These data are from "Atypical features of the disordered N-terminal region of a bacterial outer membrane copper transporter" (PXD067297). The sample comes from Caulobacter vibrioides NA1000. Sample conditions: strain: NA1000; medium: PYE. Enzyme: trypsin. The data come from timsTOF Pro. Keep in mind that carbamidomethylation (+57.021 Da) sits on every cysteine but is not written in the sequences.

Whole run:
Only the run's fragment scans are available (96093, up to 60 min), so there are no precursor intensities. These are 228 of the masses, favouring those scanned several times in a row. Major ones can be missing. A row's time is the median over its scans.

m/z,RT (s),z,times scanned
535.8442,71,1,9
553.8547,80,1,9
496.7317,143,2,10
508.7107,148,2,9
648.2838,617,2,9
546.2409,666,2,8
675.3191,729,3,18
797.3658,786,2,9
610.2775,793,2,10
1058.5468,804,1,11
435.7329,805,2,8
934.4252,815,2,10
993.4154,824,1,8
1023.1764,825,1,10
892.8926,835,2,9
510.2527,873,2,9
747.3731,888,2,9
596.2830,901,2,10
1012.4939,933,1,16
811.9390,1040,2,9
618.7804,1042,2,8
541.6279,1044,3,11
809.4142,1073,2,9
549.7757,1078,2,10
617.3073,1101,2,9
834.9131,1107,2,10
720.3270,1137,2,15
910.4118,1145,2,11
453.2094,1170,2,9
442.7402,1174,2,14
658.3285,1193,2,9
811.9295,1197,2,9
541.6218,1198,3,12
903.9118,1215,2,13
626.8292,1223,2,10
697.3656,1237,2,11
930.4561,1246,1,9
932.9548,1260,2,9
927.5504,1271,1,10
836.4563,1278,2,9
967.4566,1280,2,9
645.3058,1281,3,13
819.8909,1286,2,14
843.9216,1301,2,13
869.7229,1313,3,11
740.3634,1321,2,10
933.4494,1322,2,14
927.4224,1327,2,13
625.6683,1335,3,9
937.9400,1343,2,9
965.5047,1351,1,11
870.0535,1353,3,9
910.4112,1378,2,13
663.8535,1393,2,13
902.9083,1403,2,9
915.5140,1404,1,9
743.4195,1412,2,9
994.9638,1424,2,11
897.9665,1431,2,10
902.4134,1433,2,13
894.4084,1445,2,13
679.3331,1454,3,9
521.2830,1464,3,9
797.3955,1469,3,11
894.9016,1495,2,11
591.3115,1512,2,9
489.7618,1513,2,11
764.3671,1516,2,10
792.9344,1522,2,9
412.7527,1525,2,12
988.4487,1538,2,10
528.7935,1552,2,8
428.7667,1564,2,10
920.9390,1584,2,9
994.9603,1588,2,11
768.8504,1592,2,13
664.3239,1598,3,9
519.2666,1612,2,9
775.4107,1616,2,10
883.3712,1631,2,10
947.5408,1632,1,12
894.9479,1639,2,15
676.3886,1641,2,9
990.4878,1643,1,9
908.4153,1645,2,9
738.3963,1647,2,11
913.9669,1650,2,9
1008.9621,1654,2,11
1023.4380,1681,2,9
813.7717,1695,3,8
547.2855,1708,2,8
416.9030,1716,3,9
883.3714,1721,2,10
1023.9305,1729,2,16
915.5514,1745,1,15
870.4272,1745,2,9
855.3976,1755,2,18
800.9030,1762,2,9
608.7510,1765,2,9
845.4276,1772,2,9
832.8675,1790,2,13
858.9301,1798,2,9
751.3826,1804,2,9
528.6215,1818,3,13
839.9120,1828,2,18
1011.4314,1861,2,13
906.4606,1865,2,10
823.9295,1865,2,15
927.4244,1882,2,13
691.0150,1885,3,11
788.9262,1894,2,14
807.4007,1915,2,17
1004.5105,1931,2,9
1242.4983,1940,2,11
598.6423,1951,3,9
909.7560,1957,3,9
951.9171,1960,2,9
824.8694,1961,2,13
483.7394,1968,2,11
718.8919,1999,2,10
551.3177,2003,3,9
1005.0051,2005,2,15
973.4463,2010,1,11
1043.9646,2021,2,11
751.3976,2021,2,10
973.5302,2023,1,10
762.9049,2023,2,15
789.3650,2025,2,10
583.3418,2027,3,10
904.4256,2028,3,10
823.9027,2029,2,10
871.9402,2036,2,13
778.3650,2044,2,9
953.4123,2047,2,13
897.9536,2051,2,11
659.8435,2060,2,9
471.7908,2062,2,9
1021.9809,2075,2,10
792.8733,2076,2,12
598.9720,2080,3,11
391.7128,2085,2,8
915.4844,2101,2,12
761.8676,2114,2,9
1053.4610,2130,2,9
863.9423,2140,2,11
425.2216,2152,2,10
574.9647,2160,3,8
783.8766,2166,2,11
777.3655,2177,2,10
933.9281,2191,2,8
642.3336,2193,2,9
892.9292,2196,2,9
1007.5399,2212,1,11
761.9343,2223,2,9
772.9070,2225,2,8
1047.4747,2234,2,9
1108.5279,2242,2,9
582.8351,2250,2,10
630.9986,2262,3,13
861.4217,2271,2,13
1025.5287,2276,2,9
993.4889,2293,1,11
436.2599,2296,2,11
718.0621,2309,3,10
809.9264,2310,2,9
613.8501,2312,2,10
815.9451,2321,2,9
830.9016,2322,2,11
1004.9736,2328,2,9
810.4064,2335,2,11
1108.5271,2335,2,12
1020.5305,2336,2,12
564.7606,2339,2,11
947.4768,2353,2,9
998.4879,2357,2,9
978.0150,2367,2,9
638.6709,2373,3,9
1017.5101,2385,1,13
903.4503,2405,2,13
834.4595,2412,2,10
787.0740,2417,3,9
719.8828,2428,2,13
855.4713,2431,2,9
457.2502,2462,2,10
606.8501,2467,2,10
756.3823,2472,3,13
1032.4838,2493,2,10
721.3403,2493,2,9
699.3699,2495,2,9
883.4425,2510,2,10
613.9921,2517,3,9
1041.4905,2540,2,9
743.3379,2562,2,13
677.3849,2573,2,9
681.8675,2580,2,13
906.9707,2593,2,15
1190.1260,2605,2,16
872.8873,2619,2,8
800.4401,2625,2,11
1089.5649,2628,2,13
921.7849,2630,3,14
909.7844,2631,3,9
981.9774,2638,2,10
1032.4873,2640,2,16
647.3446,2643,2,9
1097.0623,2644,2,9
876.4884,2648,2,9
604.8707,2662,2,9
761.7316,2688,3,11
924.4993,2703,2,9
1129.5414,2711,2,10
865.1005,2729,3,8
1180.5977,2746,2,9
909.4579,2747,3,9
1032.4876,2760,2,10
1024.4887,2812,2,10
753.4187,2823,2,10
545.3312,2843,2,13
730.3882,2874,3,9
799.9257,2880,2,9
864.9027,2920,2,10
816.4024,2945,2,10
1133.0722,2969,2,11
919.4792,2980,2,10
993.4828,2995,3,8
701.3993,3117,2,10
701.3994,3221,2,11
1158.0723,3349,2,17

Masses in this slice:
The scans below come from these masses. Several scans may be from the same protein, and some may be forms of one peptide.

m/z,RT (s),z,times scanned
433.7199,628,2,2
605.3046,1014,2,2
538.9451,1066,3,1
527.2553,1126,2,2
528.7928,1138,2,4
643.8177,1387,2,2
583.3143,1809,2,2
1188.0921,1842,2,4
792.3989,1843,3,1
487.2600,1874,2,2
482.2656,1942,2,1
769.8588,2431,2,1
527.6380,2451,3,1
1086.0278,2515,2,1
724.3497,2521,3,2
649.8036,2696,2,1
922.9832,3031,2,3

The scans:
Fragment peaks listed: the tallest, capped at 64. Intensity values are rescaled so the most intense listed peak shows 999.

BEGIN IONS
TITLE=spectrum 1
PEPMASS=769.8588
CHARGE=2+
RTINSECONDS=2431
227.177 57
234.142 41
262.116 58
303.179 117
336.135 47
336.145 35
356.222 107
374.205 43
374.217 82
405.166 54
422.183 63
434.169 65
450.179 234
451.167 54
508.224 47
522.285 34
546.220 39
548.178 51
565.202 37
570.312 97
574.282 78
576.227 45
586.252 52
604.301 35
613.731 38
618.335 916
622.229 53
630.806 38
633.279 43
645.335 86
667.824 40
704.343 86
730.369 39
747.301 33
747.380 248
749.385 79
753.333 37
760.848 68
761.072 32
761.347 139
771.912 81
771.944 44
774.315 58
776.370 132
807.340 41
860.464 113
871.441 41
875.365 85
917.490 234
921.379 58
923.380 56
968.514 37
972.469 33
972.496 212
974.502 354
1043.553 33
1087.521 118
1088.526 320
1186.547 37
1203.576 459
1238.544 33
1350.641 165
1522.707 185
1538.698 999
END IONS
Labelled peaks:
m/z 303.179: y_2
m/z 336.135: b_3
m/z 374.217: y_3
m/z 422.183: a_4
m/z 434.169: int(GFNN[+0.9840])
m/z 450.179: b_4
m/z 548.178: b_5-17
m/z 565.202: b_5
m/z 618.335: y_5
m/z 622.229: b_6
m/z 704.343: y_13(2+)
m/z 747.380: y_6
m/z 760.848: precursor-18(2+)
m/z 761.347: precursor-17(2+)
m/z 774.315: b_8-18
m/z 860.464: y_7
m/z 917.490: y_8
m/z 921.379: b_9
m/z 974.502: y_9
m/z 1186.547: y_11-17
m/z 1203.576: y_11
m/z 1350.641: y_12
m/z 1538.698: precursor
Plausible peptides:
  MGFNN[+0.9840]GGLEPFAQR, probability 85%
  MGFN[+0.9840]NGGLEPFAQR, probability 10%
Protein: Dihydroorotate dehydrogenase (quinone) (CCNA_00562, A0A0H3C744)

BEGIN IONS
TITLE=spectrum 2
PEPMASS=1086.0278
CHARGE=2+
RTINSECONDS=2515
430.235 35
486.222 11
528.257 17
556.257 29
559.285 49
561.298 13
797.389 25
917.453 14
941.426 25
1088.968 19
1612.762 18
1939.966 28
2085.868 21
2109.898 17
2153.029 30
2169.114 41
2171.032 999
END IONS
Labelled peaks:
m/z 430.235: y_4
m/z 556.257: b_6
m/z 559.285: y_5
m/z 797.389: b_9
m/z 1612.762: b_16
m/z 1939.966: y_19
m/z 2171.032: precursor
Plausible peptides:
  ACGPVAGLASEELEEVEPTGR, probability 90%
Protein: Fructose-1,6-bisphosphatase class 1 (fbp, Q9A8G9)

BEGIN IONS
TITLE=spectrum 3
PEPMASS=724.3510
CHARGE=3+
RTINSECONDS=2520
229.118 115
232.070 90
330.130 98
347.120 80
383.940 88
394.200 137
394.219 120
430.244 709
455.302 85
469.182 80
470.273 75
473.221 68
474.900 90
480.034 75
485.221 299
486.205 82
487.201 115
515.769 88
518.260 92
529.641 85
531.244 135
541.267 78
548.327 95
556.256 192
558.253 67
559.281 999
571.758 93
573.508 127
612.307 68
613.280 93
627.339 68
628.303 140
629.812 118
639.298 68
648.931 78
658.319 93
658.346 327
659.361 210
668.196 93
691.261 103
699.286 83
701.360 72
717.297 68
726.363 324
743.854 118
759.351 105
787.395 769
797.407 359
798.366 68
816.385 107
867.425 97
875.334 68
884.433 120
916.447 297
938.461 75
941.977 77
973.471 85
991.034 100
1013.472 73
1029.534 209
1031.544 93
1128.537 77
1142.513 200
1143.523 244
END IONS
Same neutral mass as scan 2, at another charge and at about the same time. The peaks in common include scan 2's b_6, b_9, y_4 and y_5.
Labelled peaks:
m/z 229.118: int(EV)
m/z 232.070: b_2
m/z 394.200: y_7(2+)
m/z 430.244: y_4
m/z 485.221: b_5
m/z 541.267: y_5-18
m/z 556.256: b_6
m/z 559.281: y_5
m/z 613.280: b_7
m/z 658.346: y_6
m/z 726.363: b_8
m/z 787.395: y_7
m/z 797.407: b_9
m/z 884.433: b_10
m/z 916.447: y_8
m/z 941.977: y_18(2+)
m/z 1013.472: b_11
m/z 1029.534: y_9
m/z 1142.513: b_12
m/z 1143.523: b_12 M+1
Plausible peptides:
  ACGPVAGLASEELEEVEPTGR, probability 99%
Protein: Fructose-1,6-bisphosphatase class 1 (fbp, Q9A8G9)

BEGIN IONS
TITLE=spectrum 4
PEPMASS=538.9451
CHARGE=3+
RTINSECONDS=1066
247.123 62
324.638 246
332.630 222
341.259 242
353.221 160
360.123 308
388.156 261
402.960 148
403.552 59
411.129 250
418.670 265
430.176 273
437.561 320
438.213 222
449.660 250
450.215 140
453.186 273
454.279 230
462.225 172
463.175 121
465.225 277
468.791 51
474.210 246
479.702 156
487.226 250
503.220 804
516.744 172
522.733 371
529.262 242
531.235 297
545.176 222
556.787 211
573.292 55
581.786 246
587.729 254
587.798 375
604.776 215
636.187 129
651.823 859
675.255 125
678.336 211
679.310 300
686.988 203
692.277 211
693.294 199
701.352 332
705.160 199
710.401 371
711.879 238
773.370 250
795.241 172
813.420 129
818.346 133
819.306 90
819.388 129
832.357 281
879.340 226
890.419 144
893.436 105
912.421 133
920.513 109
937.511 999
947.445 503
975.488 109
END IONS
Labelled peaks:
m/z 462.225: y_4
m/z 465.225: y_9-18(2+)
m/z 587.798: y_11(2+)
m/z 651.823: y_13(2+)
m/z 701.352: y_14(2+)
m/z 819.388: y_7
m/z 890.419: y_8
m/z 893.436: b_11-17
m/z 947.445: y_9
Plausible peptides:
  GGVVGANIGANKDATDR, probability 90%
Protein: Dihydroorotate dehydrogenase (quinone) (CCNA_00562, A0A0H3C744)

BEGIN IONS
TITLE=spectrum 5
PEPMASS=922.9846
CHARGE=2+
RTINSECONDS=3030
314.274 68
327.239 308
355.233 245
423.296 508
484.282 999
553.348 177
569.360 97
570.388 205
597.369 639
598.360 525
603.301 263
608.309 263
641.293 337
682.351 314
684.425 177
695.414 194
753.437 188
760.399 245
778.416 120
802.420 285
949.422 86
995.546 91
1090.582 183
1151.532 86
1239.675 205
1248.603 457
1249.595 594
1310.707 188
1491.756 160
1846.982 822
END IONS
Labelled peaks:
m/z 327.239: a_4
m/z 355.233: b_4
m/z 484.282: b_5
m/z 597.369: b_6
m/z 608.309: y_6
m/z 760.399: y_8-18
m/z 778.416: y_8
m/z 802.420: y_15(2+)
m/z 1248.603: y_12
Plausible peptides:
  IAGLELPNCVGLAAGFDK, probability 45%
  LAGLELPNCVGLAAGFDK, probability 45%
Protein: Dihydroorotate dehydrogenase (quinone) (CCNA_00562, A0A0H3C744)

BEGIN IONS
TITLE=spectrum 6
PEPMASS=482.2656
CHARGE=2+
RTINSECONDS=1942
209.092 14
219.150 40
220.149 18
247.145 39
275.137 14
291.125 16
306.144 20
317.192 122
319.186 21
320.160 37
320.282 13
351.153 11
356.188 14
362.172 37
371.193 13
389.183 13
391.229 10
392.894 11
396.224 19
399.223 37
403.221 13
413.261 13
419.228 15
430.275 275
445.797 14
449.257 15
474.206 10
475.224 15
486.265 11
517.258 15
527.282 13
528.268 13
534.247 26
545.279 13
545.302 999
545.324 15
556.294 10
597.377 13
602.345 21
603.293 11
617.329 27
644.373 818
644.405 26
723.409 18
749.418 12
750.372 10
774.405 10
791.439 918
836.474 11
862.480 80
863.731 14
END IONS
Labelled peaks:
m/z 219.150: int(FV-28)
m/z 247.145: int(FV)
m/z 317.192: y_3
m/z 320.160: b_3
m/z 362.172: int(FVD)
m/z 371.193: int(DLAA)
m/z 396.224: y_7(2+)
m/z 399.223: int(VDLA)
m/z 419.228: b_4
m/z 430.275: y_4
m/z 534.247: b_5
m/z 545.302: y_5
m/z 644.373: y_6
m/z 774.405: y_7-17
m/z 791.439: y_7
m/z 862.480: y_8
Plausible peptides:
  TAFVDLAAR, probability 99%
Protein: Fructose-1,6-bisphosphatase class 1 (fbp, Q9A8G9)

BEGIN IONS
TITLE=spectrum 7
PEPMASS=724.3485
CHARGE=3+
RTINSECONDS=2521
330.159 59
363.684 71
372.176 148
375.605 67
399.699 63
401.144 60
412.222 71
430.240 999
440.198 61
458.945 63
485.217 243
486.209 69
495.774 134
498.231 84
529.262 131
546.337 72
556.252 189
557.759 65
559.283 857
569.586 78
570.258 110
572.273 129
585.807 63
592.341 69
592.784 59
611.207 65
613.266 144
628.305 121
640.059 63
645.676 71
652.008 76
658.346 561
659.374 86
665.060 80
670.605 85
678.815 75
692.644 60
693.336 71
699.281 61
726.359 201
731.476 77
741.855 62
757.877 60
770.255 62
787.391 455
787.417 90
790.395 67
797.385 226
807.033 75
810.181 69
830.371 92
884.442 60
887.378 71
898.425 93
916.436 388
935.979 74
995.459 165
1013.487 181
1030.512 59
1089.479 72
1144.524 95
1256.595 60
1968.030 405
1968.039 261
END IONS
Same precursor as scan 3 and at about the same time. Shared peaks include scan 3's b_8, b_10, b_11, y_4, y_5, y_6, y_7 and y_8.
Labelled peaks:
m/z 372.176: int(EEL)
m/z 430.240: y_4
m/z 485.217: b_5
m/z 556.252: b_6
m/z 559.283: y_5
m/z 613.266: b_7
m/z 658.346: y_6
m/z 678.815: y_12-18(2+)
m/z 726.359: b_8
m/z 787.391: y_7
m/z 797.385: b_9
m/z 884.442: b_10
m/z 898.425: y_8-18
m/z 916.436: y_8
m/z 995.459: b_11-18
m/z 1013.487: b_11
Plausible peptides:
  ACGPVAGLASEELEEVEPTGR, probability 99%
Protein: Fructose-1,6-bisphosphatase class 1 (fbp, Q9A8G9)

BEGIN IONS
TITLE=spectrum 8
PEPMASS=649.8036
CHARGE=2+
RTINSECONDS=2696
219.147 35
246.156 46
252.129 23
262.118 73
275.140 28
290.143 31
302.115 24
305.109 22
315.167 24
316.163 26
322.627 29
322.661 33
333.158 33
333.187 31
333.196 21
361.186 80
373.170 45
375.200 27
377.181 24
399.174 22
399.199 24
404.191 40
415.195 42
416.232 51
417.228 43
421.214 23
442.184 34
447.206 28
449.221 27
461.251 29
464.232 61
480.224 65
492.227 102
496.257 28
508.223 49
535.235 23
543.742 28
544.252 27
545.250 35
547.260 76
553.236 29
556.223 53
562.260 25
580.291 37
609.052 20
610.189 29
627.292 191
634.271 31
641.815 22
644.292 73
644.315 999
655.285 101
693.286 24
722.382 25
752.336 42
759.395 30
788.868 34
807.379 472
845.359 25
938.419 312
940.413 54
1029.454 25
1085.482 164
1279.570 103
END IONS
Labelled peaks:
m/z 246.156: y_2
m/z 302.115: int(WD)
m/z 322.661: y_5(2+)
m/z 361.186: b_4
m/z 404.191: y_6(2+)
m/z 464.232: a_5
m/z 492.227: b_5
m/z 547.260: y_4
m/z 627.292: y_5-17
m/z 644.315: y_5
m/z 655.285: b_6
m/z 752.336: b_7
m/z 807.379: y_6
m/z 938.419: b_8
m/z 1085.482: y_8
Plausible peptides:
  GGVFMYPWDAR, probability 99%
Protein: Fructose-1,6-bisphosphatase class 1 (fbp, Q9A8G9)

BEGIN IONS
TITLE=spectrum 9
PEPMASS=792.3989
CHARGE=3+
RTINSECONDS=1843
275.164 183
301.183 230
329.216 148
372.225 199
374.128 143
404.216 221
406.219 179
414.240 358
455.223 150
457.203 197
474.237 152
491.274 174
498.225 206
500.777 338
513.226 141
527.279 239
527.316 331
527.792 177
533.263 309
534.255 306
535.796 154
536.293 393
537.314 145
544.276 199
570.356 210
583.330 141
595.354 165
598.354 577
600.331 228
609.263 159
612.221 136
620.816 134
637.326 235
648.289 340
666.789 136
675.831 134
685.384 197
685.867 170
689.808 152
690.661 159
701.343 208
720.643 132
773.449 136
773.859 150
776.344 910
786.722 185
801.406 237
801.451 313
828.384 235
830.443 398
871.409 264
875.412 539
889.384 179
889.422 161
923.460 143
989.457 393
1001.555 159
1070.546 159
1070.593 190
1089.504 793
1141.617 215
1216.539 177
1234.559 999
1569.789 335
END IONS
Labelled peaks:
m/z 404.216: y_3
m/z 414.240: b_5
m/z 457.203: int(NVQD)
m/z 533.263: y_4
m/z 598.354: b_7
m/z 609.263: y_11-17(2+)
m/z 648.289: y_5
m/z 685.384: b_8
m/z 773.859: y_15(2+)
m/z 776.344: y_6
m/z 786.722: precursor-17(3+)
m/z 875.412: y_7
m/z 889.422: y_18(2+)
m/z 989.457: y_8
m/z 1070.593: b_13
m/z 1141.617: b_14
m/z 1216.539: y_11-18
m/z 1234.559: y_11
Plausible peptides:
  VVASGALSGSLGAAGSTNVQDEEQK, probability 98%
Protein: Fructose-1,6-bisphosphatase class 1 (fbp, Q9A8G9)

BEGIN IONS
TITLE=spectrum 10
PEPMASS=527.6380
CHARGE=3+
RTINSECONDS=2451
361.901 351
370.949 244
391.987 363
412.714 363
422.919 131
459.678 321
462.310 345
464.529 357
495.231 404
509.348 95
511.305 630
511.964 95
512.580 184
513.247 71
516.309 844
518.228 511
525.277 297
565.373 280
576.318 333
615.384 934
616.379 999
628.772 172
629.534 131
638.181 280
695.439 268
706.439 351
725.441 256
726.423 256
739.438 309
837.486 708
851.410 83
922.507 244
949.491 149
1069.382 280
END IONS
Labelled peaks:
m/z 516.309: y_4
m/z 565.373: b_6
m/z 615.384: y_5
m/z 726.423: y_6-18
m/z 837.486: b_9
m/z 949.491: b_10-17
Plausible peptides:
  VPVVLGSANEVEVIR, probability 90%
Protein: Fructose-1,6-bisphosphatase class 1 (fbp, Q9A8G9)

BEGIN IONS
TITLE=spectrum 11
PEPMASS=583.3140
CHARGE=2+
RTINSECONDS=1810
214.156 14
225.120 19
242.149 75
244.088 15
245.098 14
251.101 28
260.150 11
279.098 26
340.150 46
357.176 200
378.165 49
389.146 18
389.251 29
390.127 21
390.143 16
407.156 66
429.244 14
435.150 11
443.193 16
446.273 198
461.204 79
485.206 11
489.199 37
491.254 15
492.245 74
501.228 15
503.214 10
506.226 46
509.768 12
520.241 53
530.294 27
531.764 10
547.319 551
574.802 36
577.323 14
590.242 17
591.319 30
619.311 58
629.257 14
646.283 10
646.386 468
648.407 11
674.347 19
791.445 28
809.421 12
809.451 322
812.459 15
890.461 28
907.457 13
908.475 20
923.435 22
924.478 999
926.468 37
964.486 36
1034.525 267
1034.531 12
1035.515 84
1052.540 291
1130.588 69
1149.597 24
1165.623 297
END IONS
Labelled peaks:
m/z 214.156: a_2
m/z 225.120: b_2-17
m/z 242.149: b_2
m/z 251.101: int(DY-28)
m/z 279.098: int(DY)
m/z 340.150: b_3-17
m/z 357.176: b_3
m/z 378.165: int(DYV)
m/z 389.251: y_3
m/z 407.156: int(QDY)
m/z 429.244: y_4-17
m/z 446.273: y_4
m/z 492.245: a_4
m/z 503.214: b_4-17
m/z 506.226: int(QDYV)
m/z 520.241: b_4
m/z 530.294: y_5-17
m/z 547.319: y_5
m/z 574.802: precursor-17(2+)
m/z 619.311: b_5
m/z 646.386: y_6
m/z 791.445: y_7-18
m/z 809.451: y_7
m/z 890.461: b_8
m/z 907.457: y_8-17
m/z 924.478: y_8
m/z 1034.525: y_9-18
m/z 1035.515: y_9-17
m/z 1052.540: y_9
m/z 1165.623: precursor
Plausible peptides:
  IQDYVTGLTR, probability 99%
Protein: Dihydroorotate dehydrogenase (quinone) (CCNA_00562, A0A0H3C744)

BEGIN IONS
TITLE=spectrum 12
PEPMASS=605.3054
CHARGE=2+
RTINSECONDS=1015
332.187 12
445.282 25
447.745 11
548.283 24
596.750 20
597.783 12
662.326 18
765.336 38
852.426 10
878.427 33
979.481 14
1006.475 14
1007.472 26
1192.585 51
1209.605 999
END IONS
Labelled peaks:
m/z 332.187: y_3
m/z 445.282: y_4
m/z 548.283: b_4
m/z 662.326: y_6
m/z 765.336: b_6
m/z 878.427: b_7
m/z 1006.475: b_8
m/z 1209.605: precursor
Plausible peptides:
  RYIDGCLQGK, probability 90%
Protein: Fructose-1,6-bisphosphatase class 1 (fbp, Q9A8G9)

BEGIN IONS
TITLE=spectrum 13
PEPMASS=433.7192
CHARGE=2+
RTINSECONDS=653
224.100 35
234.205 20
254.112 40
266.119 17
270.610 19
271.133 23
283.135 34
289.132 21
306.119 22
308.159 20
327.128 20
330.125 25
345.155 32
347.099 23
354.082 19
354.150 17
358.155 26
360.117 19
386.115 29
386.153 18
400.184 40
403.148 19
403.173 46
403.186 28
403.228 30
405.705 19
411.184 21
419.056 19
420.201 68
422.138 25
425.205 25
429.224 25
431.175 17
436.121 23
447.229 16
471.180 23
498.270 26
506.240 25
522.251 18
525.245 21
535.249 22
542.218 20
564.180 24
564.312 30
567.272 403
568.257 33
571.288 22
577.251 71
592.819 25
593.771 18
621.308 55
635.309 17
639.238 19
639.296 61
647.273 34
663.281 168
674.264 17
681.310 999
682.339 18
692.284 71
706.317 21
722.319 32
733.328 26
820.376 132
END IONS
Labelled peaks:
m/z 283.135: b_3-17
m/z 289.132: y_2-17
m/z 403.173: y_3-17
m/z 420.201: y_3
m/z 425.205: precursor-17(2+)
m/z 429.224: b_4-18
m/z 447.229: b_4
m/z 567.272: y_4
m/z 681.310: y_5
Plausible peptides:
  GKNFNMR, probability 85%
Protein: Fructose-1,6-bisphosphatase class 1 (fbp, Q9A8G9)

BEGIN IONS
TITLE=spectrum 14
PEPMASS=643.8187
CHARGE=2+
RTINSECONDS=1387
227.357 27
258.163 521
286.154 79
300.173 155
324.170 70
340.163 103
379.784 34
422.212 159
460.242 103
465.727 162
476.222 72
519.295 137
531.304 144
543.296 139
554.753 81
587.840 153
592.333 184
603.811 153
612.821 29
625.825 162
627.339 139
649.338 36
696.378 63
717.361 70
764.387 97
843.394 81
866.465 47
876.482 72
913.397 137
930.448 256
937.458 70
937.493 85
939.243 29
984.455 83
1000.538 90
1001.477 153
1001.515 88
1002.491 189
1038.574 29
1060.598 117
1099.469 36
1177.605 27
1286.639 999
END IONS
Labelled peaks:
m/z 258.163: a_2
m/z 286.154: b_2
m/z 422.212: y_7(2+)
m/z 465.727: y_8(2+)
m/z 696.378: y_6
m/z 930.448: y_8
m/z 984.455: y_9-17
m/z 1001.477: y_9
m/z 1286.639: precursor
Plausible peptides:
  WVASM[+15.9949]VADVHR, probability 90%
Protein: Fructose-1,6-bisphosphatase class 1 (fbp, Q9A8G9)

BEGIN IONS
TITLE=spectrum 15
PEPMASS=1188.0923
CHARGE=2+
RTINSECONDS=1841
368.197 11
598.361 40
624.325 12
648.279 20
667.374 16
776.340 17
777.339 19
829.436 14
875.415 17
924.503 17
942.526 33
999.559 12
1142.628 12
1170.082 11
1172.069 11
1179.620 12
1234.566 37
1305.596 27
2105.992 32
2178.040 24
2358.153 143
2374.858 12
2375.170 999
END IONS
Same neutral mass as scan 9, in a different charge state and at about the same time. Shared peaks include scan 9's b_7, y_5, y_6, y_7 and y_11.
Labelled peaks:
m/z 598.361: b_7
m/z 648.279: y_5
m/z 667.374: b_8-18
m/z 776.340: y_6
m/z 829.436: b_10
m/z 875.415: y_7
m/z 924.503: b_11-18
m/z 942.526: b_11
m/z 999.559: b_12
m/z 1234.566: y_11
m/z 1305.596: y_12
m/z 2105.992: y_22
m/z 2375.170: precursor
Plausible peptides:
  VVASGALSGSLGAAGSTNVQDEEQK, probability 90%
Protein: Fructose-1,6-bisphosphatase class 1 (fbp, Q9A8G9)

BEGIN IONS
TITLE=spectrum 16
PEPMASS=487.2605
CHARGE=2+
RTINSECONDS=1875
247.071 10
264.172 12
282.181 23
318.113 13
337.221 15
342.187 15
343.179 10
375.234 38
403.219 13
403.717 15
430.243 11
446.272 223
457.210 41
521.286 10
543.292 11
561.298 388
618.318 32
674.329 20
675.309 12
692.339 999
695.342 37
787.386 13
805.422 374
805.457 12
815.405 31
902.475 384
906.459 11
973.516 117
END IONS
Labelled peaks:
m/z 264.172: b_3-18
m/z 282.181: b_3
m/z 318.113: int(MDA)
m/z 342.187: int(PIM)
m/z 375.234: y_3
m/z 403.219: y_7(2+)
m/z 446.272: y_4
m/z 457.210: int(PIMD)
m/z 543.292: y_5-18
m/z 561.298: y_5
m/z 674.329: y_6-18
m/z 675.309: y_6-17
m/z 692.339: y_6
m/z 805.422: y_7
m/z 902.475: y_8
m/z 973.516: precursor
Plausible peptides:
  APIMDALSR, probability 99%
Protein: Guanylate kinase (gmk, Q9A7N9)

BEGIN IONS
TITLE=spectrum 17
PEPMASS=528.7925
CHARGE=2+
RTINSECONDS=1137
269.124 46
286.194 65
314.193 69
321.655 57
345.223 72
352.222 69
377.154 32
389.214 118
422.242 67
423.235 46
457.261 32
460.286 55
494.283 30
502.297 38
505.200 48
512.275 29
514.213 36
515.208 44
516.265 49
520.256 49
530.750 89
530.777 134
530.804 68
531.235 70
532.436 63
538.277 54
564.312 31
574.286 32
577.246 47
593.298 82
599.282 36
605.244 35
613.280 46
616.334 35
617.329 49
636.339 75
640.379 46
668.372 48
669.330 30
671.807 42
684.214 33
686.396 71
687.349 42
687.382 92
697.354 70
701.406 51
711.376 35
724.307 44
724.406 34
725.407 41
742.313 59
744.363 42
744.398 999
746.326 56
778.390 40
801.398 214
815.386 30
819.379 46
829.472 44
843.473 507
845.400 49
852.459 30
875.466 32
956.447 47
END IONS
Labelled peaks:
m/z 389.214: y_4
m/z 422.242: y_9(2+)
m/z 423.235: b_6-18
m/z 502.297: y_5
m/z 616.334: y_6
m/z 640.379: a_8
m/z 668.372: b_8
m/z 687.382: y_7
m/z 725.407: b_9
m/z 744.398: y_8
m/z 843.473: y_9
Plausible peptides:
  GGVVGANIGANK, probability 99%
Protein: Dihydroorotate dehydrogenase (quinone) (CCNA_00562, A0A0H3C744)

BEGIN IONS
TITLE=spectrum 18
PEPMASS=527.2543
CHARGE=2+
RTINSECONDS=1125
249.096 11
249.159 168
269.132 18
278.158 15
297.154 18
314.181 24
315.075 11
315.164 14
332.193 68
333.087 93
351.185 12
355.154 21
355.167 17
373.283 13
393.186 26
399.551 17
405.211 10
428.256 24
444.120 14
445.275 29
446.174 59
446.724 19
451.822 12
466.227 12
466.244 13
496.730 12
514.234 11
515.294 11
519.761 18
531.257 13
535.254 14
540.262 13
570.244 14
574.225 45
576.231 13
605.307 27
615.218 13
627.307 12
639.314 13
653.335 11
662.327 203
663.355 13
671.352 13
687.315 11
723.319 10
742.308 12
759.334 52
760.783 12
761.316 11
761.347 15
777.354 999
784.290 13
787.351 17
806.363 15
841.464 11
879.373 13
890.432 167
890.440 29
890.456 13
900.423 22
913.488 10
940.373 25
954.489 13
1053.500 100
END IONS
Relative to scan 12, the neutral mass is about 156.10 Da lighter. Recurring here: scan 12's y_3, y_4 and y_6.
Labelled peaks:
m/z 249.159: a_2
m/z 314.181: y_3-18
m/z 315.164: y_3-17
m/z 332.193: y_3
m/z 333.087: int(DGC)
m/z 445.275: y_4
m/z 605.307: y_5
m/z 662.327: y_6
m/z 777.354: y_7
m/z 890.440: y_8
m/z 1053.500: precursor
Plausible peptides:
  YIDGCLQGK, probability 99%
Protein: Fructose-1,6-bisphosphatase class 1 (fbp, Q9A8G9)

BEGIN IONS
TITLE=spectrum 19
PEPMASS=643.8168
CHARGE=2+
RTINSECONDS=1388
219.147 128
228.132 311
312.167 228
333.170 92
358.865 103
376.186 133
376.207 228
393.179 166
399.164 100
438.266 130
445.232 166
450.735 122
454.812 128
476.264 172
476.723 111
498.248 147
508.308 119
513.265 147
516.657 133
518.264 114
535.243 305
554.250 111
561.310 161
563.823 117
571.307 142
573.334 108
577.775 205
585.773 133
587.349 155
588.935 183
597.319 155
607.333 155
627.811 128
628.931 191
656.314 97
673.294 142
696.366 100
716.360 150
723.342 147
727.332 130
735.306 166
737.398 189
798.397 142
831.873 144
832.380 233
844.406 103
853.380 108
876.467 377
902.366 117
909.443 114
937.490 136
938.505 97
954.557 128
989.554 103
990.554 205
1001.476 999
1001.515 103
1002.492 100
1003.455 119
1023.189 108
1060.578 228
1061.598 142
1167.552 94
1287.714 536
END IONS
Labelled peaks:
m/z 597.319: y_5
m/z 696.366: y_6
m/z 937.490: y_9-64
m/z 1001.476: y_9
Plausible peptides:
  WVASM[+15.9949]VADVHR, probability 90%
Protein: Fructose-1,6-bisphosphatase class 1 (fbp, Q9A8G9)

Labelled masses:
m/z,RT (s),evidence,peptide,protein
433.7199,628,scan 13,GKNFNMR,fbp
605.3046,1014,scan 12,RYIDGCLQGK,fbp
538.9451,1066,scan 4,GGVVGANIGANKDATDR,Dihydroorotate dehydrogenase (quinone) (A0A0H3C744)
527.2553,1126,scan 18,YIDGCLQGK,fbp
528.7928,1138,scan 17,GGVVGANIGANK,Dihydroorotate dehydrogenase (quinone) (A0A0H3C744)
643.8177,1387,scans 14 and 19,WVASM[+15.9949]VADVHR,fbp
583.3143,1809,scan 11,IQDYVTGLTR,Dihydroorotate dehydrogenase (quinone) (A0A0H3C744)
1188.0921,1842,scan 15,VVASGALSGSLGAAGSTNVQDEEQK,fbp
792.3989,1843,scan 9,VVASGALSGSLGAAGSTNVQDEEQK,fbp
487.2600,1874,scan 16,APIMDALSR,gmk
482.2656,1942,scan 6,TAFVDLAAR,fbp
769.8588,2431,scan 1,MGFNN[+0.9840]GGLEPFAQR (site uncertain),Dihydroorotate dehydrogenase (quinone) (A0A0H3C744)
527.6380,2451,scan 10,VPVVLGSANEVEVIR,fbp
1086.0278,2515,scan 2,ACGPVAGLASEELEEVEPTGR,fbp
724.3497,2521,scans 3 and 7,ACGPVAGLASEELEEVEPTGR,fbp
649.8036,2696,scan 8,GGVFMYPWDAR,fbp
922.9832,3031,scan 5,IAGLELPNCVGLAAGFDK (I or L uncertain),Dihydroorotate dehydrogenase (quinone) (A0A0H3C744)

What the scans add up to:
- Scans 1, 4, 5, 11 and 17: 5 peptides of Dihydroorotate dehydrogenase (quinone) (CCNA_00562, A0A0H3C744). These scans cover residues 47-64, 111-124 and 132-158 of its 352 residues.
- Scans 2, 3, 6, 7, 8, 9, 10, 12, 13, 14, 15, 18 and 19: 9 peptides of Fructose-1,6-bisphosphatase class 1 (fbp, Q9A8G9). These scans cover residues 13-21, 48-72, 88-108, 223-232, 237-254, 259-269 and 316-330 of its 336 residues.